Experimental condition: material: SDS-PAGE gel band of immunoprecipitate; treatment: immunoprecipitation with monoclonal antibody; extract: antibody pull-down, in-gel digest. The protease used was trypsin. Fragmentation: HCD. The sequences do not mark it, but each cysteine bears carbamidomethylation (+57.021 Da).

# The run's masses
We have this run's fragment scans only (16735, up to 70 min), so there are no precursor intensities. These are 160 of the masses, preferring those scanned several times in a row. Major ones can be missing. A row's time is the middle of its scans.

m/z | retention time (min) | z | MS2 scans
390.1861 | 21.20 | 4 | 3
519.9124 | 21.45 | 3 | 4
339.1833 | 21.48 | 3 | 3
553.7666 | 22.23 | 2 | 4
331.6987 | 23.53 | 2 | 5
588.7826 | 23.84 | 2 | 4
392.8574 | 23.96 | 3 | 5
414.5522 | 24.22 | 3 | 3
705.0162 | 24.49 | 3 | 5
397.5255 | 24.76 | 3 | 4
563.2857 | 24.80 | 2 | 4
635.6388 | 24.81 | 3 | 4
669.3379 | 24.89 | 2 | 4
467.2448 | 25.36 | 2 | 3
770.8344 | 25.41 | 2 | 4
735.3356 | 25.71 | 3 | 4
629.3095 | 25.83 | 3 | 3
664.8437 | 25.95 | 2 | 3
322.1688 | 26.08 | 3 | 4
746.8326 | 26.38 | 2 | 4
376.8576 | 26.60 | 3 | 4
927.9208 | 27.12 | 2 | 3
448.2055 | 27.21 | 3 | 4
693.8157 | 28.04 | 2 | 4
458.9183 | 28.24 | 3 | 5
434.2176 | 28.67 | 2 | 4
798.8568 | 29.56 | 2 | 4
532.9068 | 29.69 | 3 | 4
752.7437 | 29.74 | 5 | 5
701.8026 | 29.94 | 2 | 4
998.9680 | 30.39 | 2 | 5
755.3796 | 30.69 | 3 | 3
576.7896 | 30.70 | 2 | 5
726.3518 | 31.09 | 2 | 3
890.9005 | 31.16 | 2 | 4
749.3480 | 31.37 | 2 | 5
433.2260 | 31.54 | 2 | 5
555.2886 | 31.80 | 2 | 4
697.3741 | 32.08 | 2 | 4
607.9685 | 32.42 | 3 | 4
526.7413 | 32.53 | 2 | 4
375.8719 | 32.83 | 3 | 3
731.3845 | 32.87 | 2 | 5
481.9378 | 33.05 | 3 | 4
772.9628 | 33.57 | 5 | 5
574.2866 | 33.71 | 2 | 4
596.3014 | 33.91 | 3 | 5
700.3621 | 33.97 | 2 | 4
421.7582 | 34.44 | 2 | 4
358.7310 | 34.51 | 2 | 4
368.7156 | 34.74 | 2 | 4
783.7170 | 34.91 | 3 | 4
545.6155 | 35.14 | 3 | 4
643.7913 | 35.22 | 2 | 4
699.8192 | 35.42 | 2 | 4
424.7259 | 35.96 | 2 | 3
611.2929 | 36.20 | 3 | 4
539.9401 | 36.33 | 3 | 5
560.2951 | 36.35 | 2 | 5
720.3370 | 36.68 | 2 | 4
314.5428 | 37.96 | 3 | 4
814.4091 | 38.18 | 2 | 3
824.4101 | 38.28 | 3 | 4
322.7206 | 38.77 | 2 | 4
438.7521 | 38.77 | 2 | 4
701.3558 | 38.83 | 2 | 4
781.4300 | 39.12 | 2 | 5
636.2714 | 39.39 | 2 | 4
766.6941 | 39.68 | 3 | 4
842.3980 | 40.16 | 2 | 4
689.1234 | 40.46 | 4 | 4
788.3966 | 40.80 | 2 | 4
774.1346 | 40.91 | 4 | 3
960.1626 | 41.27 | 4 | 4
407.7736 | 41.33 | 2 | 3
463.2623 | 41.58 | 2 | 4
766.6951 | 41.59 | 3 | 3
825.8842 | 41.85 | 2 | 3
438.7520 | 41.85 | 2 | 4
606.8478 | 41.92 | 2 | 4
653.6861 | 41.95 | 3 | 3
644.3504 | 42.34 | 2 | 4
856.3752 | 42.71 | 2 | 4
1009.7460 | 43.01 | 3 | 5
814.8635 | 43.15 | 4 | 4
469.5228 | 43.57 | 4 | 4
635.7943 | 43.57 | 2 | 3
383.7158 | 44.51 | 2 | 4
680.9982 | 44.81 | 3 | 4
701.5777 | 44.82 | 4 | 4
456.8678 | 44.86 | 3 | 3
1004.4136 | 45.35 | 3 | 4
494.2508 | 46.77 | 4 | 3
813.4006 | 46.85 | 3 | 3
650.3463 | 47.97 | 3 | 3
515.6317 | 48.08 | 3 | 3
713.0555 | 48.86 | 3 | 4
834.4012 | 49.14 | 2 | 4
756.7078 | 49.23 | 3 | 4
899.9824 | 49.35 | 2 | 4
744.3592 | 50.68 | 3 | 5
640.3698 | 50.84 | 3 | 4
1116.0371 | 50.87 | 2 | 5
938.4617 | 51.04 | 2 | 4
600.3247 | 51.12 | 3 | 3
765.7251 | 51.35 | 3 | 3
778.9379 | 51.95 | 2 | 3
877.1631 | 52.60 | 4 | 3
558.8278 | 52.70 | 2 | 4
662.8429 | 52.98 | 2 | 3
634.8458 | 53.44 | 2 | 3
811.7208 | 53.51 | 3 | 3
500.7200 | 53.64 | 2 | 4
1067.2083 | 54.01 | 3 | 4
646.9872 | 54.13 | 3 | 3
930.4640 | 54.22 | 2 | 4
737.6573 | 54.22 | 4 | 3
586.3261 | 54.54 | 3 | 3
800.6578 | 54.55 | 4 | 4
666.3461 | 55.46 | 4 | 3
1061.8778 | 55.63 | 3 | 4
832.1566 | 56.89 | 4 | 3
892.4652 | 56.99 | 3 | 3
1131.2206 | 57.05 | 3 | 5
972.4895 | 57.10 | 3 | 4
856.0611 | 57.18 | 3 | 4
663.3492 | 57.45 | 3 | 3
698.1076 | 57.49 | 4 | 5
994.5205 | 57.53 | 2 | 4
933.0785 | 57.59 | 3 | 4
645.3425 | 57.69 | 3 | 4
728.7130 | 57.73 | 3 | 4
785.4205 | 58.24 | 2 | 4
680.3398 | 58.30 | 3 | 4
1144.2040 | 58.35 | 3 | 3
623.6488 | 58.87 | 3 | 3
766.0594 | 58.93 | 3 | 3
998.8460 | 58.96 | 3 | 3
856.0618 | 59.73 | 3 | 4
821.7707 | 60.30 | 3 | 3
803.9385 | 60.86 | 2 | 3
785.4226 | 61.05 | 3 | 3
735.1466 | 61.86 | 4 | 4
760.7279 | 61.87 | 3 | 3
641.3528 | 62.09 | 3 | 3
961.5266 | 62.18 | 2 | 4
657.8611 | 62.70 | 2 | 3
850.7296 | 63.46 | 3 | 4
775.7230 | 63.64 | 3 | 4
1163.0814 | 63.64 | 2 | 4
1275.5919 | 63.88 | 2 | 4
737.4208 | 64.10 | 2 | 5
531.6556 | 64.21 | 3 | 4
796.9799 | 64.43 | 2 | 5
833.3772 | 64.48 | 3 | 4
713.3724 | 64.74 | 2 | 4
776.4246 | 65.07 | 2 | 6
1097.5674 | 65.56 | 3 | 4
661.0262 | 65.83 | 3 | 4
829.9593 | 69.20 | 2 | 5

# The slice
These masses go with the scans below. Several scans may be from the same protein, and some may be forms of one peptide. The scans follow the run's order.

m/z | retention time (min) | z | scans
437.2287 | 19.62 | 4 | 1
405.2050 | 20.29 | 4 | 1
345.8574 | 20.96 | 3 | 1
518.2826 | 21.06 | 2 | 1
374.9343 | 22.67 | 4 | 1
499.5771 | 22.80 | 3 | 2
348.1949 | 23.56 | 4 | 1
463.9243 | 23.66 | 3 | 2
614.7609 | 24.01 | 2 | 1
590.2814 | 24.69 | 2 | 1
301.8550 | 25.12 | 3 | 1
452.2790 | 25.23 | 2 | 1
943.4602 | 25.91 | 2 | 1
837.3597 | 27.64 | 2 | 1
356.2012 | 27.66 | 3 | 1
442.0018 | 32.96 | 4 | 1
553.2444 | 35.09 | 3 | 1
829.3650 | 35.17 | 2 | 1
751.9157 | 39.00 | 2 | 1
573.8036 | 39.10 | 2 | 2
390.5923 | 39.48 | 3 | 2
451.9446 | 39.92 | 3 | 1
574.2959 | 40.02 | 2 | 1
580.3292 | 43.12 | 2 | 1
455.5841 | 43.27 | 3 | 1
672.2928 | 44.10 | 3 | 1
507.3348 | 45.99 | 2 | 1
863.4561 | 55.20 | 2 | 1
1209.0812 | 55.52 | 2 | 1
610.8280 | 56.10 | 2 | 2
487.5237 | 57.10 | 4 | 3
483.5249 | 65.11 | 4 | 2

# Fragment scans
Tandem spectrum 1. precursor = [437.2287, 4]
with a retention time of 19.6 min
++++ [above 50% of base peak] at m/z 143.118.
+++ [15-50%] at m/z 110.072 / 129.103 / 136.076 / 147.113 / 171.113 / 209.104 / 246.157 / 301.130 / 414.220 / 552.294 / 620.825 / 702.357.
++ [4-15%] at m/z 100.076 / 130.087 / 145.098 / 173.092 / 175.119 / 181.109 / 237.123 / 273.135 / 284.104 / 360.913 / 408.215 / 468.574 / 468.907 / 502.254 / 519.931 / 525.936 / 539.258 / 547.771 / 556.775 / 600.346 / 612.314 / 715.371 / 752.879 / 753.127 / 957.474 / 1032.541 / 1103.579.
Best hit: AVATYHANTEREQKK [very high]
Peak annotations: 110.072 immonium H; 129.103 y1-H2O; 130.087 y1-NH3; 136.076 immonium Y; 143.118 a2; 145.098 internal AT-CO; 147.113 y1; 171.113 b2; 173.092 internal AT; 181.109 internal HA-CO; 209.104 internal HA; 273.135 internal YH-CO; 301.130 internal YH; 414.220 y10 3+; 468.574 y11 3+; 468.907 y11 3+ isotope; 502.254 y12 3+; 525.936 y13 3+; 552.294 y9 2+; 612.314 y10-NH3 2+; 620.825 y10 2+; 702.357 y11 2+; 752.879 y12 2+; 1032.541 y8; 1103.579 y9

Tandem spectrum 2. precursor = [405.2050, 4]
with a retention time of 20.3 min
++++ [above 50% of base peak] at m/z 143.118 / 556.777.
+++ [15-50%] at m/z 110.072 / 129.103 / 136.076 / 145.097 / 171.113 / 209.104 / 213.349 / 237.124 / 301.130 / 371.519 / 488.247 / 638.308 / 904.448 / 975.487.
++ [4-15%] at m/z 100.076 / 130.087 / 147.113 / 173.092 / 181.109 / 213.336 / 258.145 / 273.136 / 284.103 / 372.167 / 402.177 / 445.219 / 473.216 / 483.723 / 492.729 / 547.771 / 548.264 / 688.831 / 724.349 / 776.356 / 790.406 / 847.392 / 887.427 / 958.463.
Against scan 1, the neutral mass is about 128.09 Da lighter. Recurring here: that scan's b2 and y1. Shifted by that mass, divided by the ion's charge: that scan's y8 to 904.448 (y7 here), y9 to 975.487 (y8 here), y9 2+ to 488.247 (y8 2+ here), y10 2+ to 556.777 (y9 2+ here), y10 3+ to 371.519 (y9 3+ here).
Best hit: AVATYHANTEREQK [very high]
Peak annotations: 110.072 immonium H; 129.103 y1-H2O; 130.087 y1-NH3; 136.076 immonium Y; 143.118 a2; 145.097 internal AT-CO; 147.113 y1; 171.113 b2; 173.092 internal AT; 181.109 internal HA-CO; 209.104 internal HA; 258.145 y2-NH3; 273.136 internal YH-CO; 301.130 internal YH; 371.519 y9 3+; 372.167 internal YHA; 402.177 internal TYH; 473.216 internal ATYH; 488.247 y8 2+; 547.771 y9-H2O 2+; 548.264 y9-NH3 2+; 556.777 y9 2+; 638.308 y10 2+; 688.831 y11 2+; 724.349 y12 2+; 790.406 y6; 887.427 y7-NH3; 904.448 y7; 958.463 y8-NH3; 975.487 y8

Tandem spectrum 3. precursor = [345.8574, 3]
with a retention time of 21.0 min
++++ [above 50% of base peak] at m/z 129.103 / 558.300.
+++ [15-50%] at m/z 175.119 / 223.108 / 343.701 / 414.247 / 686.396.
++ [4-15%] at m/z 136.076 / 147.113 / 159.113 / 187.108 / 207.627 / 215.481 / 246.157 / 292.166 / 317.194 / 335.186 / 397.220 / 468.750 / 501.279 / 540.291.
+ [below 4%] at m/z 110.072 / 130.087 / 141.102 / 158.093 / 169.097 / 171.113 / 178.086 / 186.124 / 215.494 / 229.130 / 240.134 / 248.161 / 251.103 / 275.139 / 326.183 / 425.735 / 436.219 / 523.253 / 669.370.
Best hit: VSYKGSPAAR [very high]
Peak annotations: 136.076 immonium Y; 158.093 y1-NH3; 159.113 a2; 169.097 b2-H2O; 175.119 y1; 186.124 internal KG; 187.108 b2; 207.627 y4 2+; 223.108 internal SY-CO; 229.130 y2-NH3; 240.134 internal PAA; 246.157 y2; 251.103 internal SY; 292.166 internal YK; 317.194 y3; 335.186 y7-NH3 2+; 343.701 y7 2+; 397.220 y4-NH3; 414.247 y4; 436.219 internal SYKG; 468.750 y9 2+; 501.279 y5; 540.291 y6-H2O; 558.300 y6; 669.370 y7-NH3; 686.396 y7

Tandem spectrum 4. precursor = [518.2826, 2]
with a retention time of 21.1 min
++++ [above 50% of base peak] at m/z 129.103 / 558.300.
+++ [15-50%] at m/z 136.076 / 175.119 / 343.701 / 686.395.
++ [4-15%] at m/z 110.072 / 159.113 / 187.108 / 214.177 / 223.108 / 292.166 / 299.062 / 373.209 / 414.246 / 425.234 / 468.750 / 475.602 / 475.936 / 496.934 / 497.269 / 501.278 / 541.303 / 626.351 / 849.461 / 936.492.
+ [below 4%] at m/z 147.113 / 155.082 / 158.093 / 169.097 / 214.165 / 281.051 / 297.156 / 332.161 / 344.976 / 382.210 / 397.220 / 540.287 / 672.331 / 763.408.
Same neutral mass as scan 3, at another charge and at about the same time. Recurring here: that scan's b2, y1, y4, y5, y6, y7, y7 2+ and y9 2+.
Best hit: VSYKGSPAAR [very high]
Peak annotations: 136.076 immonium Y; 158.093 y1-NH3; 159.113 a2; 169.097 b2-H2O; 175.119 y1; 187.108 b2; 292.166 internal YK; 332.161 b3-H2O; 343.701 y7 2+; 397.220 y4-NH3; 414.246 y4; 425.234 y8 2+; 468.750 y9 2+; 501.278 y5; 540.287 y6-H2O; 558.300 y6; 686.395 y7; 849.461 y8; 936.492 y9

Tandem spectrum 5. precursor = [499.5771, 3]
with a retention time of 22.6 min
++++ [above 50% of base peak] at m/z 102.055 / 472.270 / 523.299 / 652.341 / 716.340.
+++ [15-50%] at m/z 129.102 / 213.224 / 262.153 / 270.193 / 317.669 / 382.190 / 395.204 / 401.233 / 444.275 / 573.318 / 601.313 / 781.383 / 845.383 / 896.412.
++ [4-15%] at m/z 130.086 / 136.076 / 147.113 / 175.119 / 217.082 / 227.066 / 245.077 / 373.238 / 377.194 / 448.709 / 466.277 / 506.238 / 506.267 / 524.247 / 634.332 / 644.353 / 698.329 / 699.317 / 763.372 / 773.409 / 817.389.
Best hit: RLMAEDEEGYRK [very high]
Peak annotations: 102.055 immonium E; 129.102 y1-H2O; 130.086 y1-NH3; 136.076 immonium Y; 147.113 y1; 217.082 internal ED-CO; 227.066 internal ED-H2O; 245.077 internal ED; 262.153 y4 2+; 270.193 b2; 317.669 y5-H2O 2+; 373.238 a3; 377.194 internal GYR; 382.190 y6-H2O 2+; 401.233 b3; 444.275 a4; 448.709 y7 2+; 466.277 y3; 472.270 b4; 506.238 internal EGYR; 506.267 y4-NH3; 523.299 y4; 573.318 a5; 601.313 b5; 634.332 y5-H2O; 652.341 y5; 698.329 b6-H2O; 699.317 b6-NH3; 716.340 b6; 763.372 y6-H2O; 781.383 y6; 817.389 a7; 845.383 b7; 896.412 y7

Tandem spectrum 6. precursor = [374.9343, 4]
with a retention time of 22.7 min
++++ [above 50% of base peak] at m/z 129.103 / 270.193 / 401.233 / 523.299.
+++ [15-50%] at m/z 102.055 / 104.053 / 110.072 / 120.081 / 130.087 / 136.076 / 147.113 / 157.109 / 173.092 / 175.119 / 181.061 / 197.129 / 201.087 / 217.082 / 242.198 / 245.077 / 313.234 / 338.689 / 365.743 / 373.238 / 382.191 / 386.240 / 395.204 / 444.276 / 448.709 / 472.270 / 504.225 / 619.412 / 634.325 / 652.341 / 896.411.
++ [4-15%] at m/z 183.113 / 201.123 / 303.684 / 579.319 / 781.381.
Same neutral mass as scan 5, in a different charge state and at about the same time. The peaks in common include that scan's b3, b4, y1, y4, y5, y6, y7 and y7 2+.
Best hit: RLMAEDEEGYRK [very high]
Peak annotations: 102.055 immonium E; 104.053 immonium M; 129.103 y1-H2O; 130.087 y1-NH3; 136.076 immonium Y; 147.113 y1; 173.092 internal AE-CO; 201.087 internal AE; 201.123 b3 2+; 217.082 internal ED-CO; 242.198 a2; 245.077 internal ED; 270.193 b2; 373.238 a3; 382.191 y6-H2O 2+; 401.233 b3; 444.276 a4; 448.709 y7 2+; 472.270 b4; 504.225 y8-H2O 2+; 523.299 y4; 634.325 y5-H2O; 652.341 y5; 781.381 y6; 896.411 y7

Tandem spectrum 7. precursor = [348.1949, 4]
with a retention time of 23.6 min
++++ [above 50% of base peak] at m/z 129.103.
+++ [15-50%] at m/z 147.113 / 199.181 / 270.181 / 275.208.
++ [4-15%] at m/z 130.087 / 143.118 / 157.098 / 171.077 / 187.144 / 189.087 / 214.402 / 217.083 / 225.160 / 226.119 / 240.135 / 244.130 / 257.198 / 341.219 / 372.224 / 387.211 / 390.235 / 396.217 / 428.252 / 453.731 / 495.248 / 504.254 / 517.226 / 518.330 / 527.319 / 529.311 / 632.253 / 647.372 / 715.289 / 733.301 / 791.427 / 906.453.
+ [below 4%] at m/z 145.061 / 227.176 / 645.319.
Best hit: GVLLTDGSEKDKK [very high]
Peak annotations: 129.103 a2; 130.087 y1-NH3; 145.061 internal GS; 147.113 y1; 157.098 b2; 189.087 internal TD-CO; 199.181 internal LL-CO; 217.083 internal TD; 227.176 internal LL; 244.130 internal KD; 257.198 y2-H2O; 270.181 b3; 275.208 y2; 372.224 y3-H2O; 387.211 y7-H2O 2+; 390.235 y3; 396.217 y7 2+; 453.731 y8 2+; 495.248 y9-H2O 2+; 504.254 y9 2+; 518.330 y4; 647.372 y5; 791.427 y7; 906.453 y8

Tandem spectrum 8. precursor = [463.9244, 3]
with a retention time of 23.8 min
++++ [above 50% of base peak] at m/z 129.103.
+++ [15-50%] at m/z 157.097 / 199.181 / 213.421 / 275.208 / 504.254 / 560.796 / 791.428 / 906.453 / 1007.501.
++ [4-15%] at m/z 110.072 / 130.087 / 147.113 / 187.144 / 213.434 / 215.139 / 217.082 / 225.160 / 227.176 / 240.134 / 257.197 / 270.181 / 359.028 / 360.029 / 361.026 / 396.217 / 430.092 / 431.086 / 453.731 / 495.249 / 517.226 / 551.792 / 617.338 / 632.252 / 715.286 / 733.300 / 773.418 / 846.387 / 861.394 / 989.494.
Same neutral mass as scan 7, in a different charge state and at about the same time. The peaks in common include that scan's b3, y1, y2, y7, y7 2+, y8, y8 2+ and y9 2+.
Best hit: GVLLTDGSEKDKK [very high]
Peak annotations: 129.103 a2; 130.087 y1-NH3; 147.113 y1; 157.097 b2; 187.144 internal LT-CO; 199.181 internal LL-CO; 215.139 internal LT; 217.082 internal TD; 227.176 internal LL; 257.197 y2-H2O; 270.181 b3; 275.208 y2; 396.217 y7 2+; 453.731 y8 2+; 495.249 y9-H2O 2+; 504.254 y9 2+; 551.792 y10-H2O 2+; 560.796 y10 2+; 617.338 y11 2+; 773.418 y7-H2O; 791.428 y7; 906.453 y8; 989.494 y9-H2O; 1007.501 y9

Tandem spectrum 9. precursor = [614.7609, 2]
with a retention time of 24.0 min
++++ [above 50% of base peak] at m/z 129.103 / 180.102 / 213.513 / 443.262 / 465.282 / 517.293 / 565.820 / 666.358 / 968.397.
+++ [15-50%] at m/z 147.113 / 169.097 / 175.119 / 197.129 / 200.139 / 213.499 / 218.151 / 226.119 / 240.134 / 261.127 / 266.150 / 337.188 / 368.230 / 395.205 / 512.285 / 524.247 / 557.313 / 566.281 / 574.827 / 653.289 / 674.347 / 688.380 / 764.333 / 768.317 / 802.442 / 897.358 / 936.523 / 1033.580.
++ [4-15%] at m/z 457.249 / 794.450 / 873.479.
Best hit: LM[+15.9949]AEDEEGYR [very high]
Peak annotations: 175.119 y1; 197.129 b2-CH4SO; 261.127 b2; 395.205 y3; 524.247 y4; 653.289 y5; 768.317 y6; 897.358 y7; 968.397 y8

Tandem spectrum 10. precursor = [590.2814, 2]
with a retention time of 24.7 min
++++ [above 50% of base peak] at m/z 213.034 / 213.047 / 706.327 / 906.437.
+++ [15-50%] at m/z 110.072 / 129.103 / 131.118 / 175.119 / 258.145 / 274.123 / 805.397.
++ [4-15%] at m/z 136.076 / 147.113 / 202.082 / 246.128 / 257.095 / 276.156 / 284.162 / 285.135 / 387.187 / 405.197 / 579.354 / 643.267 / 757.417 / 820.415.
Best hit: LCTVN[+0.9840]SVEEK [high]
Peak annotations: 129.103 y1-H2O; 147.113 y1; 246.128 a2; 258.145 y2-H2O; 274.123 b2; 276.156 y2; 387.187 y3-H2O; 405.197 y3; 706.327 y6; 805.397 y7; 906.437 y8

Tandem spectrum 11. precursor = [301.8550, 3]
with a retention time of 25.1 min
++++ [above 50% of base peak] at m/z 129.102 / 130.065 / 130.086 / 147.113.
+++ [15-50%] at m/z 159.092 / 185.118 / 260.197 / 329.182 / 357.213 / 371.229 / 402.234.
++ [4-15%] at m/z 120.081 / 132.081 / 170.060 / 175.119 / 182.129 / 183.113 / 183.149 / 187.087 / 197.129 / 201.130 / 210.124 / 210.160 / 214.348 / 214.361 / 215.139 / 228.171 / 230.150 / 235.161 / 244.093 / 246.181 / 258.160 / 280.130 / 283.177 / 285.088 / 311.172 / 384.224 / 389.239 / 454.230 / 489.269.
Best hit: TKATIELK [very high]
Peak annotations: 129.102 y1-H2O; 130.086 y1-NH3; 147.113 y1; 230.150 b2; 258.160 b5 2+; 260.197 y2; 283.177 b3-H2O; 371.229 y3-H2O; 384.224 b4-H2O; 389.239 y3; 402.234 b4

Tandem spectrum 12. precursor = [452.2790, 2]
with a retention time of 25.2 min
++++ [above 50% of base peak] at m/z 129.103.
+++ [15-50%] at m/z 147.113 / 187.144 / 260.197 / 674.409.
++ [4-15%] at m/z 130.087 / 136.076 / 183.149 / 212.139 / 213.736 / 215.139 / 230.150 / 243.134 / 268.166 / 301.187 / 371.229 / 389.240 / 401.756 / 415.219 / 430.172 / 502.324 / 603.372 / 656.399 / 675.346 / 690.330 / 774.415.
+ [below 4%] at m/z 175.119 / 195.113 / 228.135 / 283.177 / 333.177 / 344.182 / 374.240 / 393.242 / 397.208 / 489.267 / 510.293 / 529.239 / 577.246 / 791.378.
Same neutral mass as scan 11, at another charge and at about the same time. Shared peaks include scan 11's b2, y1, y2 and y3.
Best hit: TKATIELK [very high]
Peak annotations: 129.103 y1-H2O; 130.087 y1-NH3; 147.113 y1; 212.139 b2-H2O; 230.150 b2; 260.197 y2; 283.177 b3-H2O; 301.187 b3; 344.182 internal TIE; 371.229 y3-H2O; 389.240 y3; 393.242 y7-NH3 2+; 401.756 y7 2+; 415.219 internal ATIE; 502.324 y4; 603.372 y5; 656.399 y6-H2O; 674.409 y6
Probable co-eluting peptide: KVWDQVK, charge 2, m/z 451.76; its peaks: 374.240 y3; 489.267 y4; 675.346 y5; 774.415 y6

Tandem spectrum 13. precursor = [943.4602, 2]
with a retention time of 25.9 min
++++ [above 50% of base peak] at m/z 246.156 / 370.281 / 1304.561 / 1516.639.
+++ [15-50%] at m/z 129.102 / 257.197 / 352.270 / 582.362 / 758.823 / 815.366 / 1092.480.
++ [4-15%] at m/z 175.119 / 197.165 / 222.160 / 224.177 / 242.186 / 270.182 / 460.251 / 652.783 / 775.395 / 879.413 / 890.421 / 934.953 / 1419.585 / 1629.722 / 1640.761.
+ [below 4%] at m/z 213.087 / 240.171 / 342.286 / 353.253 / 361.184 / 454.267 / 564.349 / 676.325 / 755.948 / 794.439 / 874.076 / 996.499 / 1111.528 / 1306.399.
Best hit: KKIPDPDSDDVSEVDAR [very high]
Peak annotations: 175.119 y1; 213.087 internal PD; 240.171 b2-NH3; 242.186 internal KI; 246.156 y2; 257.197 b2; 342.286 a3; 352.270 b3-H2O; 353.253 b3-NH3; 361.184 y3; 370.281 b3; 454.267 internal KIPD; 460.251 y4; 564.349 b5-H2O; 582.362 b5; 652.783 y12 2+; 676.325 y6; 758.823 y14 2+; 775.395 y7; 794.439 b7; 815.366 y15 2+; 879.413 y16 2+; 890.421 y8; 934.953 precursor-NH3 2+; 996.499 b9; 1092.480 y10; 1111.528 b10; 1304.561 y12; 1419.585 y13; 1516.639 y14; 1629.722 y15; 1640.761 b15

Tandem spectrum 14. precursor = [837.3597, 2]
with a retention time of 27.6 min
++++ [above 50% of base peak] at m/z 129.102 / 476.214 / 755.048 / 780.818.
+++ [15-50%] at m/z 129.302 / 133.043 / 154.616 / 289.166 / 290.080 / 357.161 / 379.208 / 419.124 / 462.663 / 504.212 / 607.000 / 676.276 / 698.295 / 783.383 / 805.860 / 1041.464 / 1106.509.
Best hit: LTCEEEEEKM[+15.9949]FGR [high]
Peak annotations: 133.043 immonium C(cam); 357.161 b3-H2O; 379.208 y3; 419.124 internal CEE; 476.214 a4; 504.212 b4; 780.818 y12 2+; 783.383 y6; 1041.464 y8; 1106.509 y9-CH4SO

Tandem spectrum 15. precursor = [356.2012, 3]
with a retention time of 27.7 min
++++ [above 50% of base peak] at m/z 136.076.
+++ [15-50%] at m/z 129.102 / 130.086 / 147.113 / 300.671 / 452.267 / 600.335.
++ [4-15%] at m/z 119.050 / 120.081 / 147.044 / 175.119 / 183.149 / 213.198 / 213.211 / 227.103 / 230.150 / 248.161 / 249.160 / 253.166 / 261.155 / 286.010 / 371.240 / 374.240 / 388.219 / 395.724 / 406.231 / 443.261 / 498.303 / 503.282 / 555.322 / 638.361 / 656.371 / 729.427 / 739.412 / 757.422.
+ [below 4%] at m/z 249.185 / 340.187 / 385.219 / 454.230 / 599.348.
Best hit: YLRLDGTTK [very high]
Peak annotations: 129.102 y1-H2O; 130.086 y1-NH3; 136.076 immonium Y; 147.113 y1; 230.150 y2-H2O; 248.161 y2; 249.160 a2; 385.219 internal RLD; 388.219 y4-H2O; 395.724 y7 2+; 406.231 y4; 443.261 y8-H2O 2+; 452.267 y8 2+; 498.303 internal LRLD

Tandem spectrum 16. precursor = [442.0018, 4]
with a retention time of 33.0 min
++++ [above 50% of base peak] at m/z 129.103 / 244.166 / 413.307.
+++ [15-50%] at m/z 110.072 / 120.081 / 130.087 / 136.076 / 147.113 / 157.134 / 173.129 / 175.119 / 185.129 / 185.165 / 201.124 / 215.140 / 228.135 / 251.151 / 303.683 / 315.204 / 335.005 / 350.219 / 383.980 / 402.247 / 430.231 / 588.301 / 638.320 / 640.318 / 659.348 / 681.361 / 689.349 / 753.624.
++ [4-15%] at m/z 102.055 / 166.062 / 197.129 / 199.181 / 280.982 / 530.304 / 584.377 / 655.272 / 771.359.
Best hit: VIHVESGKILTGTDAPK [high]
Peak annotations: 102.055 immonium E; 110.072 immonium H; 129.103 y1-H2O; 130.087 y1-NH3; 147.113 y1; 185.165 a2; 244.166 y2; 315.204 y3; 350.219 b3; 430.231 y4; 588.301 y6; 689.349 y7

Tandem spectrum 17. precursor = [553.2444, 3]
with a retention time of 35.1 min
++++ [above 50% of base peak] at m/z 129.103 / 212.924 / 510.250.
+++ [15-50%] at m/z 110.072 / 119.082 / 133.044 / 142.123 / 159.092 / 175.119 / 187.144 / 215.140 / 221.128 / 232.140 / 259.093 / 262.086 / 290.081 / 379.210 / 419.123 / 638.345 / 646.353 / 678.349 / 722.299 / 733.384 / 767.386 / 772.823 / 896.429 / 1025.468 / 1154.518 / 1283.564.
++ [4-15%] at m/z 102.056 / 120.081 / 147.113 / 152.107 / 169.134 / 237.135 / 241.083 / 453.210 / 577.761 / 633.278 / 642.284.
Compared with scan 14, this peptide measures about 15.99 Da lighter. The peaks in common include that scan's y3. Shifted by that mass, divided by the ion's charge: that scan's y6 to 767.386, y8 to 1025.468, y12 2+ to 772.823.
Best hit: LTCEEEEEKMFGR [very high]
Peak annotations: 102.056 immonium E; 120.081 immonium F; 133.044 immonium C(cam); 175.119 y1; 187.144 a2; 215.140 b2; 232.140 y2; 241.083 internal EE-H2O; 259.093 internal EE; 262.086 internal TC; 290.081 internal CE; 379.210 y3; 419.123 internal CEE; 510.250 y4; 577.761 y9 2+; 633.278 y10-H2O 2+; 638.345 y5; 642.284 y10 2+; 722.299 y11 2+; 767.386 y6; 772.823 y12 2+; 896.429 y7; 1025.468 y8; 1154.518 y9; 1283.564 y10

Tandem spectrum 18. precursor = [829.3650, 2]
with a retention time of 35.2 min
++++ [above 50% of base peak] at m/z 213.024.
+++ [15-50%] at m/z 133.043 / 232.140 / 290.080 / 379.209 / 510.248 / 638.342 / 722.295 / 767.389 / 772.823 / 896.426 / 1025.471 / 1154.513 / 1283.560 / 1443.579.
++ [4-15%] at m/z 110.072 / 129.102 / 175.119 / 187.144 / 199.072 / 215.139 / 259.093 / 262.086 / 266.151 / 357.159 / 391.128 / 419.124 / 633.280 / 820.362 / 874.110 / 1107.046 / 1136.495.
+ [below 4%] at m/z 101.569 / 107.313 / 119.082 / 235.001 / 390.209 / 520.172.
The same neutral mass as scan 17, in a different charge state and at about the same time. Recurring here: scan 17's y5, y6, y7, y8, y9, y10, y11 2+ and y12 2+.
Best hit: LTCEEEEEKMFGR [very high]
Peak annotations: 133.043 immonium C(cam); 175.119 y1; 187.144 a2; 215.139 b2; 232.140 y2; 259.093 internal EE; 262.086 internal TC; 290.080 internal CE; 357.159 b3-H2O; 379.209 y3; 391.128 internal TCE; 419.124 internal CEE; 510.248 y4; 520.172 internal TCEE; 633.280 y10-H2O 2+; 638.342 y5; 722.295 y11 2+; 767.389 y6; 772.823 y12 2+; 820.362 precursor-H2O 2+; 896.426 y7; 1025.471 y8; 1136.495 y9-H2O; 1154.513 y9; 1283.560 y10; 1443.579 y11

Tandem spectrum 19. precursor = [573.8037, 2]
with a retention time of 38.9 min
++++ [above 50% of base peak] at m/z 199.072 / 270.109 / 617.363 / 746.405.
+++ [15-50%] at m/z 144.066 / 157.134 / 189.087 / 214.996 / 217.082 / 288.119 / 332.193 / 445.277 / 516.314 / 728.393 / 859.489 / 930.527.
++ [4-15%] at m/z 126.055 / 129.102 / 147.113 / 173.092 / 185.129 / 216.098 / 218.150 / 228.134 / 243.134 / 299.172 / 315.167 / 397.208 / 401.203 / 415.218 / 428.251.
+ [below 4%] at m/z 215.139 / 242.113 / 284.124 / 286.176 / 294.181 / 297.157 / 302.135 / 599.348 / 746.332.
Best hit: DTALETALNAK [very high]
Peak annotations: 129.102 y1-H2O; 147.113 y1; 157.134 internal AL-CO; 173.092 internal TA; 185.129 internal AL; 189.087 a2; 199.072 b2-H2O; 215.139 internal LE-CO; 217.082 b2; 218.150 y2; 228.134 internal LN; 243.134 internal LE; 270.109 b3-H2O; 284.124 internal ETA-H2O; 286.176 internal TAL; 288.119 b3; 299.172 internal ALN; 302.135 internal ETA; 315.167 y3-NH3; 332.193 y3; 401.203 b4; 415.218 internal TALE; 428.251 y4-NH3; 445.277 y4; 516.314 y5; 599.348 y6-H2O; 617.363 y6; 728.393 y7-H2O; 746.405 y7; 859.489 y8; 930.527 y9

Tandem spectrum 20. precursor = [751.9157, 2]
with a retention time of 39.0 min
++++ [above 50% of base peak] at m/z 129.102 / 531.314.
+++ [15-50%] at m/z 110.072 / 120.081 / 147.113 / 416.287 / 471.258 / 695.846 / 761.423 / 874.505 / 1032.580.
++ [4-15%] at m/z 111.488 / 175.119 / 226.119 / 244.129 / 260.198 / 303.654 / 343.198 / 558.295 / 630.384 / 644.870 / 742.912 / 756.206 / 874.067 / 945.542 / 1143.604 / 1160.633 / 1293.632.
Best hit: VDKQSALMVN[+0.9840]GVLK [very high]
Peak annotations: 129.102 y1-H2O; 147.113 y1; 244.129 internal DK; 260.198 y2; 343.198 b3; 416.287 y4; 471.258 b4; 531.314 y5; 558.295 b5; 630.384 y6; 644.870 y12 2+; 742.912 precursor-H2O 2+; 761.423 y7; 874.505 y8; 945.542 y9; 1032.580 y10; 1143.604 y11-NH3; 1160.633 y11

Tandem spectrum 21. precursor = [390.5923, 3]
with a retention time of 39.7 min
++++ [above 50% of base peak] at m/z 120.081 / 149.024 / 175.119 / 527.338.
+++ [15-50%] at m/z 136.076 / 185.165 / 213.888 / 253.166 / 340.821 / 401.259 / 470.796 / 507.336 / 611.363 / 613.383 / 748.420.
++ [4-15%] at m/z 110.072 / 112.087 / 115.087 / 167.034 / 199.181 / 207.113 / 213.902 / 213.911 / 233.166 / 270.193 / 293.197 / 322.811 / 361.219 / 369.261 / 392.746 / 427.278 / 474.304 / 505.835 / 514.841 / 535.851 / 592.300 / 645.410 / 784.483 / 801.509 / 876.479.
Best hit: VLRPFLLRR [high]
Peak annotations: 112.087 immonium R-NH3; 120.081 immonium F; 175.119 y1; 185.165 a2; 270.193 internal LR; 369.261 b3; 392.746 y6-NH3 2+; 401.259 y6 2+; 427.278 y3-NH3; 470.796 y7-NH3 2+; 527.338 y8-NH3 2+; 535.851 y8 2+; 613.383 b5; 784.483 y6-NH3; 801.509 y6

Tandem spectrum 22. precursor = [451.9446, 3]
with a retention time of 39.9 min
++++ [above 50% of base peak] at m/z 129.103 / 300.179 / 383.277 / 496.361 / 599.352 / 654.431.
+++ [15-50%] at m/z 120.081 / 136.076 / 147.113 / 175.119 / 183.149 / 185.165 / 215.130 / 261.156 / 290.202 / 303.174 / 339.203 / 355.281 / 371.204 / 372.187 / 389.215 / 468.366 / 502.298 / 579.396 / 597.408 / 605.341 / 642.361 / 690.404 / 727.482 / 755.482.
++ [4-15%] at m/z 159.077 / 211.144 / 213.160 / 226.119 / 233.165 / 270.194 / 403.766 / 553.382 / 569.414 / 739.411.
Best hit: RILLTGTPLQNK [low] or RLLLTGTPLQNK [low]
The I/L forms fit the peaks equally well.
Peak annotations (best match): 129.103 y1-H2O; 147.113 y1; 159.077 internal TG; 183.149 internal PL-CO; 211.144 internal PL; 261.156 y2; 270.194 b2; 290.202 b5-H2O 2+; 300.179 y5 2+; 339.203 internal PLQ; 355.281 a3; 371.204 y3-H2O; 372.187 y3-NH3; 383.277 b3; 389.215 y3; 468.366 a4; 496.361 b4; 502.298 y4; 569.414 a5; 579.396 b5-H2O; 597.408 b5; 599.352 y5; 654.431 b6; 727.482 a7; 739.411 y7-H2O; 755.482 b7

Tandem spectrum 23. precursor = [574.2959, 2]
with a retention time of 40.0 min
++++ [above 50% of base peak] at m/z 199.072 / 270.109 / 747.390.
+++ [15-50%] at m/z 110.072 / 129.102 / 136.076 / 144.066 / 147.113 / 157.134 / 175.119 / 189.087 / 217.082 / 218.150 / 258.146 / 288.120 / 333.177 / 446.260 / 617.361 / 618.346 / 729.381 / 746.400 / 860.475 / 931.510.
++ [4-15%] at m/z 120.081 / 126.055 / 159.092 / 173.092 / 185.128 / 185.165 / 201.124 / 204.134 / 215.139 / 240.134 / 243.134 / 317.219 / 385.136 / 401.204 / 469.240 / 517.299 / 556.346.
Against scan 19, the neutral mass is about 0.98 Da heavier. The peaks in common include that scan's b2, b3, b4, y1 and y2. Moved by the same mass: scan 19's y3 to 333.177, y4 to 446.260, y5 to 517.299, y6 to 618.346, y7 to 747.390.
Best hit: DTALETALN[+0.9840]AK [very high]
Peak annotations: 129.102 y1-H2O; 147.113 y1; 157.134 internal AL-CO; 173.092 internal TA; 185.128 internal AL; 189.087 a2; 199.072 b2-H2O; 201.124 y2-NH3; 215.139 internal LE-CO; 217.082 b2; 218.150 y2; 243.134 internal LE; 270.109 b3-H2O; 288.120 b3; 333.177 y3; 401.204 b4; 446.260 y4; 517.299 y5; 618.346 y6; 729.381 y7-H2O; 747.390 y7; 860.475 y8; 931.510 y9

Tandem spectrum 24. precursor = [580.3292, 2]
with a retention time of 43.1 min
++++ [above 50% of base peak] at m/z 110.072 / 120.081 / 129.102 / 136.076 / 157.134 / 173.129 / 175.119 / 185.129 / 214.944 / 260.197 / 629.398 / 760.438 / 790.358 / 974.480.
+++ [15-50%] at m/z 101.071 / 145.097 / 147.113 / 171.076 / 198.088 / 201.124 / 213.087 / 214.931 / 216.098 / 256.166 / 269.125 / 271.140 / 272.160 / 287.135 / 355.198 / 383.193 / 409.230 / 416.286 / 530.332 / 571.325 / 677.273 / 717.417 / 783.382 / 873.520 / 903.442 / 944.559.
Against scan 20, the neutral mass is about 343.17 Da lighter. Recurring here: scan 20's y1, y2 and y4.
Best hit: QSALMVNGVLK [very high]
Peak annotations: 101.071 a1; 129.102 y1-H2O; 147.113 y1; 198.088 b2-H2O; 216.098 b2; 260.197 y2; 269.125 b3-H2O; 271.140 internal VNG; 272.160 internal SAL; 287.135 b3; 383.193 b4-NH3; 416.286 y4; 530.332 y5; 571.325 precursor-H2O 2+; 629.398 y6; 760.438 y7; 783.382 b8-H2O; 873.520 y8; 944.559 y9
Probable co-eluting peptide: ALALLEDEER, charge 2, m/z 579.80; its peaks: 175.119 y1; 185.129 b2; 256.166 b3; 677.273 y5; 790.358 y6; 903.442 y7; 974.480 y8

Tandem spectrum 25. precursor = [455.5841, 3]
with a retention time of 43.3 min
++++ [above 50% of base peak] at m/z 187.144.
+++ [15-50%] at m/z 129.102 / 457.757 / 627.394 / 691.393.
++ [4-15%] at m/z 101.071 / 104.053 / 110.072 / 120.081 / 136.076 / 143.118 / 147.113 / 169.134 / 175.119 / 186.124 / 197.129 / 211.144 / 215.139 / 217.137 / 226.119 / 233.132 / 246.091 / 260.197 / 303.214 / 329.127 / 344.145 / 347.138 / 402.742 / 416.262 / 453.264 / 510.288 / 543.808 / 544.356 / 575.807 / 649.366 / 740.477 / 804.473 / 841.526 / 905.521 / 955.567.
Best hit: TLMNTIM[+15.9949]QLRK [very high]
Peak annotations: 101.071 immonium Q; 104.053 immonium M; 129.102 y1-H2O; 147.113 y1; 187.144 a2; 197.129 b2-H2O; 215.139 b2; 246.091 internal MN; 303.214 y2; 329.127 internal MNT-H2O; 347.138 internal MNT; 402.742 y6 2+; 453.264 y7 2+; 510.288 y8 2+; 543.808 y9-CH4SO 2+; 544.356 y4; 575.807 y9 2+; 627.394 y5-CH4SO; 691.393 y5; 740.477 y6-CH4SO; 804.473 y6; 841.526 y7-CH4SO; 905.521 y7; 955.567 y8-CH4SO

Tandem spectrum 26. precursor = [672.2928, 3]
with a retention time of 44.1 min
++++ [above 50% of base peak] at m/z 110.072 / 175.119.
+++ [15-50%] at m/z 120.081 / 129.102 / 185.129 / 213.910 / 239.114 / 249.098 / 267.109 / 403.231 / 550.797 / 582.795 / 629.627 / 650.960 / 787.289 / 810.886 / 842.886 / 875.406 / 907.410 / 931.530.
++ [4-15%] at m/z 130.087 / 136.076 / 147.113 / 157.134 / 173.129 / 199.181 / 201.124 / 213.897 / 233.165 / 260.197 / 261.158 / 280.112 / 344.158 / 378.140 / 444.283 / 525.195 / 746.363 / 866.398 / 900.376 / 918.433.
Best hit: HEEEFDLFM[+15.9949]RM[+15.9949]DLDR [high]
Peak annotations: 110.072 immonium H; 120.081 immonium F; 175.119 y1; 239.114 a2; 249.098 b2-H2O; 267.109 b2; 378.140 b3-H2O; 403.231 y3; 525.195 b4; 650.960 precursor-CH4SO 3+; 787.289 b6; 900.376 b7

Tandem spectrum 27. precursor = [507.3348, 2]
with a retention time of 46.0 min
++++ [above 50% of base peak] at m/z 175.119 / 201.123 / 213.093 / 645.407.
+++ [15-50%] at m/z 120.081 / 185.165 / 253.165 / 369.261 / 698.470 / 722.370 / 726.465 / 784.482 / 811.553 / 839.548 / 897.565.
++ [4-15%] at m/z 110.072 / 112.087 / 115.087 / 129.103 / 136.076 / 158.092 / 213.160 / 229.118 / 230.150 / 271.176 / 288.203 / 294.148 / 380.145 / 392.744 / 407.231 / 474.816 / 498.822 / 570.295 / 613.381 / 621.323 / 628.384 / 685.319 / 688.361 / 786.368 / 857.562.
Against scan 21, the neutral mass is about 156.10 Da lighter. Recurring here: that scan's b3, b5 and y1. Shifted by that mass: scan 21's y6 to 645.407 (y5 here).
Best hit: VLRPFLLR [high]
Peak annotations: 112.087 immonium R-NH3; 120.081 immonium F; 158.092 y1-NH3; 175.119 y1; 185.165 a2; 213.160 b2; 271.176 y2-NH3; 288.203 y2; 369.261 b3; 392.744 y6-NH3 2+; 498.822 precursor-NH3 2+; 613.381 b5; 628.384 y5-NH3; 645.407 y5; 698.470 a6; 726.465 b6; 784.482 y6-NH3; 811.553 a7; 839.548 b7; 897.565 y7-NH3

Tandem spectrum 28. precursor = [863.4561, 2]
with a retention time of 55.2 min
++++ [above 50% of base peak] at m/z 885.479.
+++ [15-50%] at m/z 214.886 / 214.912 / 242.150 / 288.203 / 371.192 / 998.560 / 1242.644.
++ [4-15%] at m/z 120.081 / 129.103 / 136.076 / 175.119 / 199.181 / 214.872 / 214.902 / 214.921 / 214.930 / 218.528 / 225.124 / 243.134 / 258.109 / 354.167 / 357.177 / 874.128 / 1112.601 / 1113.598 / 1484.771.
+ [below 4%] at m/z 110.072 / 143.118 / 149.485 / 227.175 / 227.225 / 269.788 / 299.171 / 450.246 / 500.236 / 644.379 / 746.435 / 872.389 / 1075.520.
Best hit: IQELEN[+0.9840]LPGSLAGDLR [very high]
Peak annotations: 175.119 y1; 225.124 b2-NH3; 242.150 b2; 243.134 internal EL; 258.109 internal QE; 288.203 y2; 354.167 b3-NH3; 357.177 internal LAGD; 371.192 b3; 500.236 internal QELE; 644.379 y6; 885.479 y9; 998.560 y10; 1113.598 y11; 1242.644 y12; 1484.771 y14

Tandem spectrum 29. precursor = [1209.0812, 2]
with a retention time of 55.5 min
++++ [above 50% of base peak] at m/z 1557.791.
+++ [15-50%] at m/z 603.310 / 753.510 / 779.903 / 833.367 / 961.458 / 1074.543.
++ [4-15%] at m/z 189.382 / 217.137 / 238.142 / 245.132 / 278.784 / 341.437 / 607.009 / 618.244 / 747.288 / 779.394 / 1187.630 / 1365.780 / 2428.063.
Best hit: LMEEDELPSWIIKDDAEVER [low] or LMEEDELPSWILKDDAEVER [low]
The I/L forms fit the peaks equally well.
Peak annotations (best match): 217.137 a2; 245.132 b2; 603.310 y5; 618.244 b5; 747.288 b6; 779.394 y13 2+; 833.367 y7; 961.458 y8; 1074.543 y9; 1187.630 y10; 1557.791 y13

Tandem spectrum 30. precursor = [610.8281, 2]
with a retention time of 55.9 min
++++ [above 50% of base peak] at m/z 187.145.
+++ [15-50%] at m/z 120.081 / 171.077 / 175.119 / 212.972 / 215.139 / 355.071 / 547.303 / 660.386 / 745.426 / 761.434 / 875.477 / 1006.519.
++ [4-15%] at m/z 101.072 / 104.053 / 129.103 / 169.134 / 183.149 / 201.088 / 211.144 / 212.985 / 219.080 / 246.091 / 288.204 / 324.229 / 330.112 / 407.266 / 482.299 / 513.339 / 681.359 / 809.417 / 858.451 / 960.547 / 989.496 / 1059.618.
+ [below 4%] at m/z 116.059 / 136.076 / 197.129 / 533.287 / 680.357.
Compared with scan 25, this peptide measures about 144.09 Da lighter. Shared peaks include scan 25's b2. Shifted by that mass: that scan's y5 to 547.303 (y4 here), y6 to 660.386 (y5 here), y7 to 761.434 (y6 here).
Best hit: TLMNTIMQLR [very high]
Peak annotations: 101.072 immonium Q; 104.053 immonium M; 175.119 y1; 187.145 a2; 197.129 b2-H2O; 215.139 b2; 246.091 internal MN; 288.204 y2; 547.303 y4; 660.386 y5; 761.434 y6; 858.451 y7-NH3; 875.477 y7; 989.496 y8-NH3; 1006.519 y8

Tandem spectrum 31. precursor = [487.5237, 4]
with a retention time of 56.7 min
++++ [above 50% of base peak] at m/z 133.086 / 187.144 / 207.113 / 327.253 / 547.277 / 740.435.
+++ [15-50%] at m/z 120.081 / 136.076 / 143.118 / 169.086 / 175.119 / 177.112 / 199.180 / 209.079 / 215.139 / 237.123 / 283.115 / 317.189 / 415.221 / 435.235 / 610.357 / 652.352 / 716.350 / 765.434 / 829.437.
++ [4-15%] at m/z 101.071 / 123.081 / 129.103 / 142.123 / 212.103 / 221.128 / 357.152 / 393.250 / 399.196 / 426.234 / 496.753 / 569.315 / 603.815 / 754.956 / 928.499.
Best hit: TIQTIALITYLM[+15.9949]EHKR [very high]
Peak annotations: 101.071 immonium Q; 136.076 immonium Y; 175.119 y1; 187.144 a2; 215.139 b2; 415.221 y6 2+; 426.234 b4-H2O; 496.753 y7 2+; 547.277 y8 2+; 569.315 y4; 603.815 y9 2+; 610.357 b6-H2O; 652.352 y5-CH4SO; 716.350 y5; 765.434 y6-CH4SO; 829.437 y6; 928.499 y7-CH4SO

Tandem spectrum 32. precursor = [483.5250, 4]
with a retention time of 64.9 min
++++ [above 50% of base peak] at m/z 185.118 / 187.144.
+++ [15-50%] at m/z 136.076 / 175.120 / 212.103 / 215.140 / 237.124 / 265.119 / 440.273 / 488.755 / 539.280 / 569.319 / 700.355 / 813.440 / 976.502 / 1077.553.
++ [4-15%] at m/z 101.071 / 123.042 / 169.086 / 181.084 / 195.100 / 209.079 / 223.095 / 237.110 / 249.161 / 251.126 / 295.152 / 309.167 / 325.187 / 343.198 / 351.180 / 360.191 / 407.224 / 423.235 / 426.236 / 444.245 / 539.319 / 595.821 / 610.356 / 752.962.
Against scan 31, the neutral mass is about 15.99 Da lighter. Shared peaks include that scan's b2, y1 and y4. Moved by the same mass, divided by the ion's charge: scan 31's y5 to 700.355, y6 to 813.440, y6 2+ to 407.224, y7 2+ to 488.755, y8 2+ to 539.280.
Best hit: TIQTIALITYLMEHKR [very high]
Peak annotations: 101.071 immonium Q; 136.076 immonium Y; 175.120 y1; 187.144 a2; 215.140 b2; 237.124 internal TY-CO; 265.119 internal TY; 325.187 b3-H2O; 343.198 b3; 407.224 y6 2+; 426.236 b4-H2O; 440.273 y3; 444.245 b4; 488.755 y7 2+; 539.280 y8 2+; 539.319 b5-H2O; 569.319 y4; 595.821 y9 2+; 610.356 b6-H2O; 700.355 y5; 813.440 y6; 976.502 y7; 1077.553 y8

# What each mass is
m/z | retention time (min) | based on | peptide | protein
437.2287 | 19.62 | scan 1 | AVATYHANTEREQKK | SMARCA4
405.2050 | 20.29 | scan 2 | AVATYHANTEREQK | SMARCA4
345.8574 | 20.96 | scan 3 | VSYKGSPAAR | SMARCA4
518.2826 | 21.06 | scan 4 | VSYKGSPAAR | SMARCA4
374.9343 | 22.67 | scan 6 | RLMAEDEEGYRK | SMARCA4 (or a close relative)
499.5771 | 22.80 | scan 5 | RLMAEDEEGYRK | SMARCA4 (or a close relative)
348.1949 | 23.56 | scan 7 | GVLLTDGSEKDKK | SMARCA4
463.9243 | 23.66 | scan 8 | GVLLTDGSEKDKK | SMARCA4
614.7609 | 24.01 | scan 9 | LM[+15.9949]AEDEEGYR | SMARCA4 (or a close relative)
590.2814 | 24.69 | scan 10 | LCTVN[+0.9840]SVEEK | SMARCA4 (or a close relative)
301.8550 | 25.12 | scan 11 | TKATIELK | SMARCA4
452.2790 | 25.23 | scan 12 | TKATIELK | SMARCA4
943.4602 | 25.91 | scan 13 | KKIPDPDSDDVSEVDAR | SMARCA4
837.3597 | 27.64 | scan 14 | LTCEEEEEKM[+15.9949]FGR | SMARCA4
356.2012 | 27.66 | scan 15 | YLRLDGTTK | SMARCA4 (or a close relative)
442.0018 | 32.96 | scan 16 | VIHVESGKILTGTDAPK | SMARCA4
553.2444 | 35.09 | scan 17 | LTCEEEEEKMFGR | SMARCA4
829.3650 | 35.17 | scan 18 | LTCEEEEEKMFGR | SMARCA4
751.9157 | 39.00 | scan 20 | VDKQSALMVN[+0.9840]GVLK | SMARCA4
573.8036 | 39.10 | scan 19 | DTALETALNAK | SMARCA4
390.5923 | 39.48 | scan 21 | VLRPFLLRR | SMARCA4 (or a close relative)
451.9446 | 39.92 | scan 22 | RILLTGTPLQNK (I or L uncertain) | SMARCA4 (or a close relative)
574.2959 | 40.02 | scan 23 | DTALETALN[+0.9840]AK | SMARCA4
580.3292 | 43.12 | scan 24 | QSALMVNGVLK | SMARCA4
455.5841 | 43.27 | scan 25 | TLMNTIM[+15.9949]QLRK | SMARCA4 (or a close relative)
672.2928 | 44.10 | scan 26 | HEEEFDLFM[+15.9949]RM[+15.9949]DLDR | SMARCA4
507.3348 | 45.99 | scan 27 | VLRPFLLR | SMARCA4 (or a close relative)
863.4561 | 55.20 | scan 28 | IQELEN[+0.9840]LPGSLAGDLR | SMARCA4
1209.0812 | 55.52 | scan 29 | LMEEDELPSWIIKDDAEVER (I or L uncertain) | SMARCA4 (or a close relative)
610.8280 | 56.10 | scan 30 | TLMNTIMQLR | SMARCA4 (or a close relative)
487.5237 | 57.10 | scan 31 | TIQTIALITYLM[+15.9949]EHKR | SMARCA4 (or a close relative)
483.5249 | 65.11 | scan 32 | TIQTIALITYLMEHKR | SMARCA4 (or a close relative)

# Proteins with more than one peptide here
- Scans 1, 2, 3, 4, 5, 6, 7, 8, 9, 10, 11, 12, 13, 14, 15, 16, 17, 18, 19, 20, 21, 22, 23, 24, 25, 26, 27, 28, 29, 30, 31 and 32: 24 peptides of SWI/SNF-related matrix-associated actin-dependent regulator of chromatin subfamily A member 4 (SMARCA4, P51532, Homo sapiens). These scans cover residues 382-405, 427-437, 503-517, 529-540, 619-635, 688-704, 742-755, 786-801, 832-841, 906-917, 971-979, 1015-1027, 1034-1044, 1123-1131, 1204-1213, 1309-1323 and 1337-1369 of its 1647 residues. 11 of the peptides could also come from a close relative.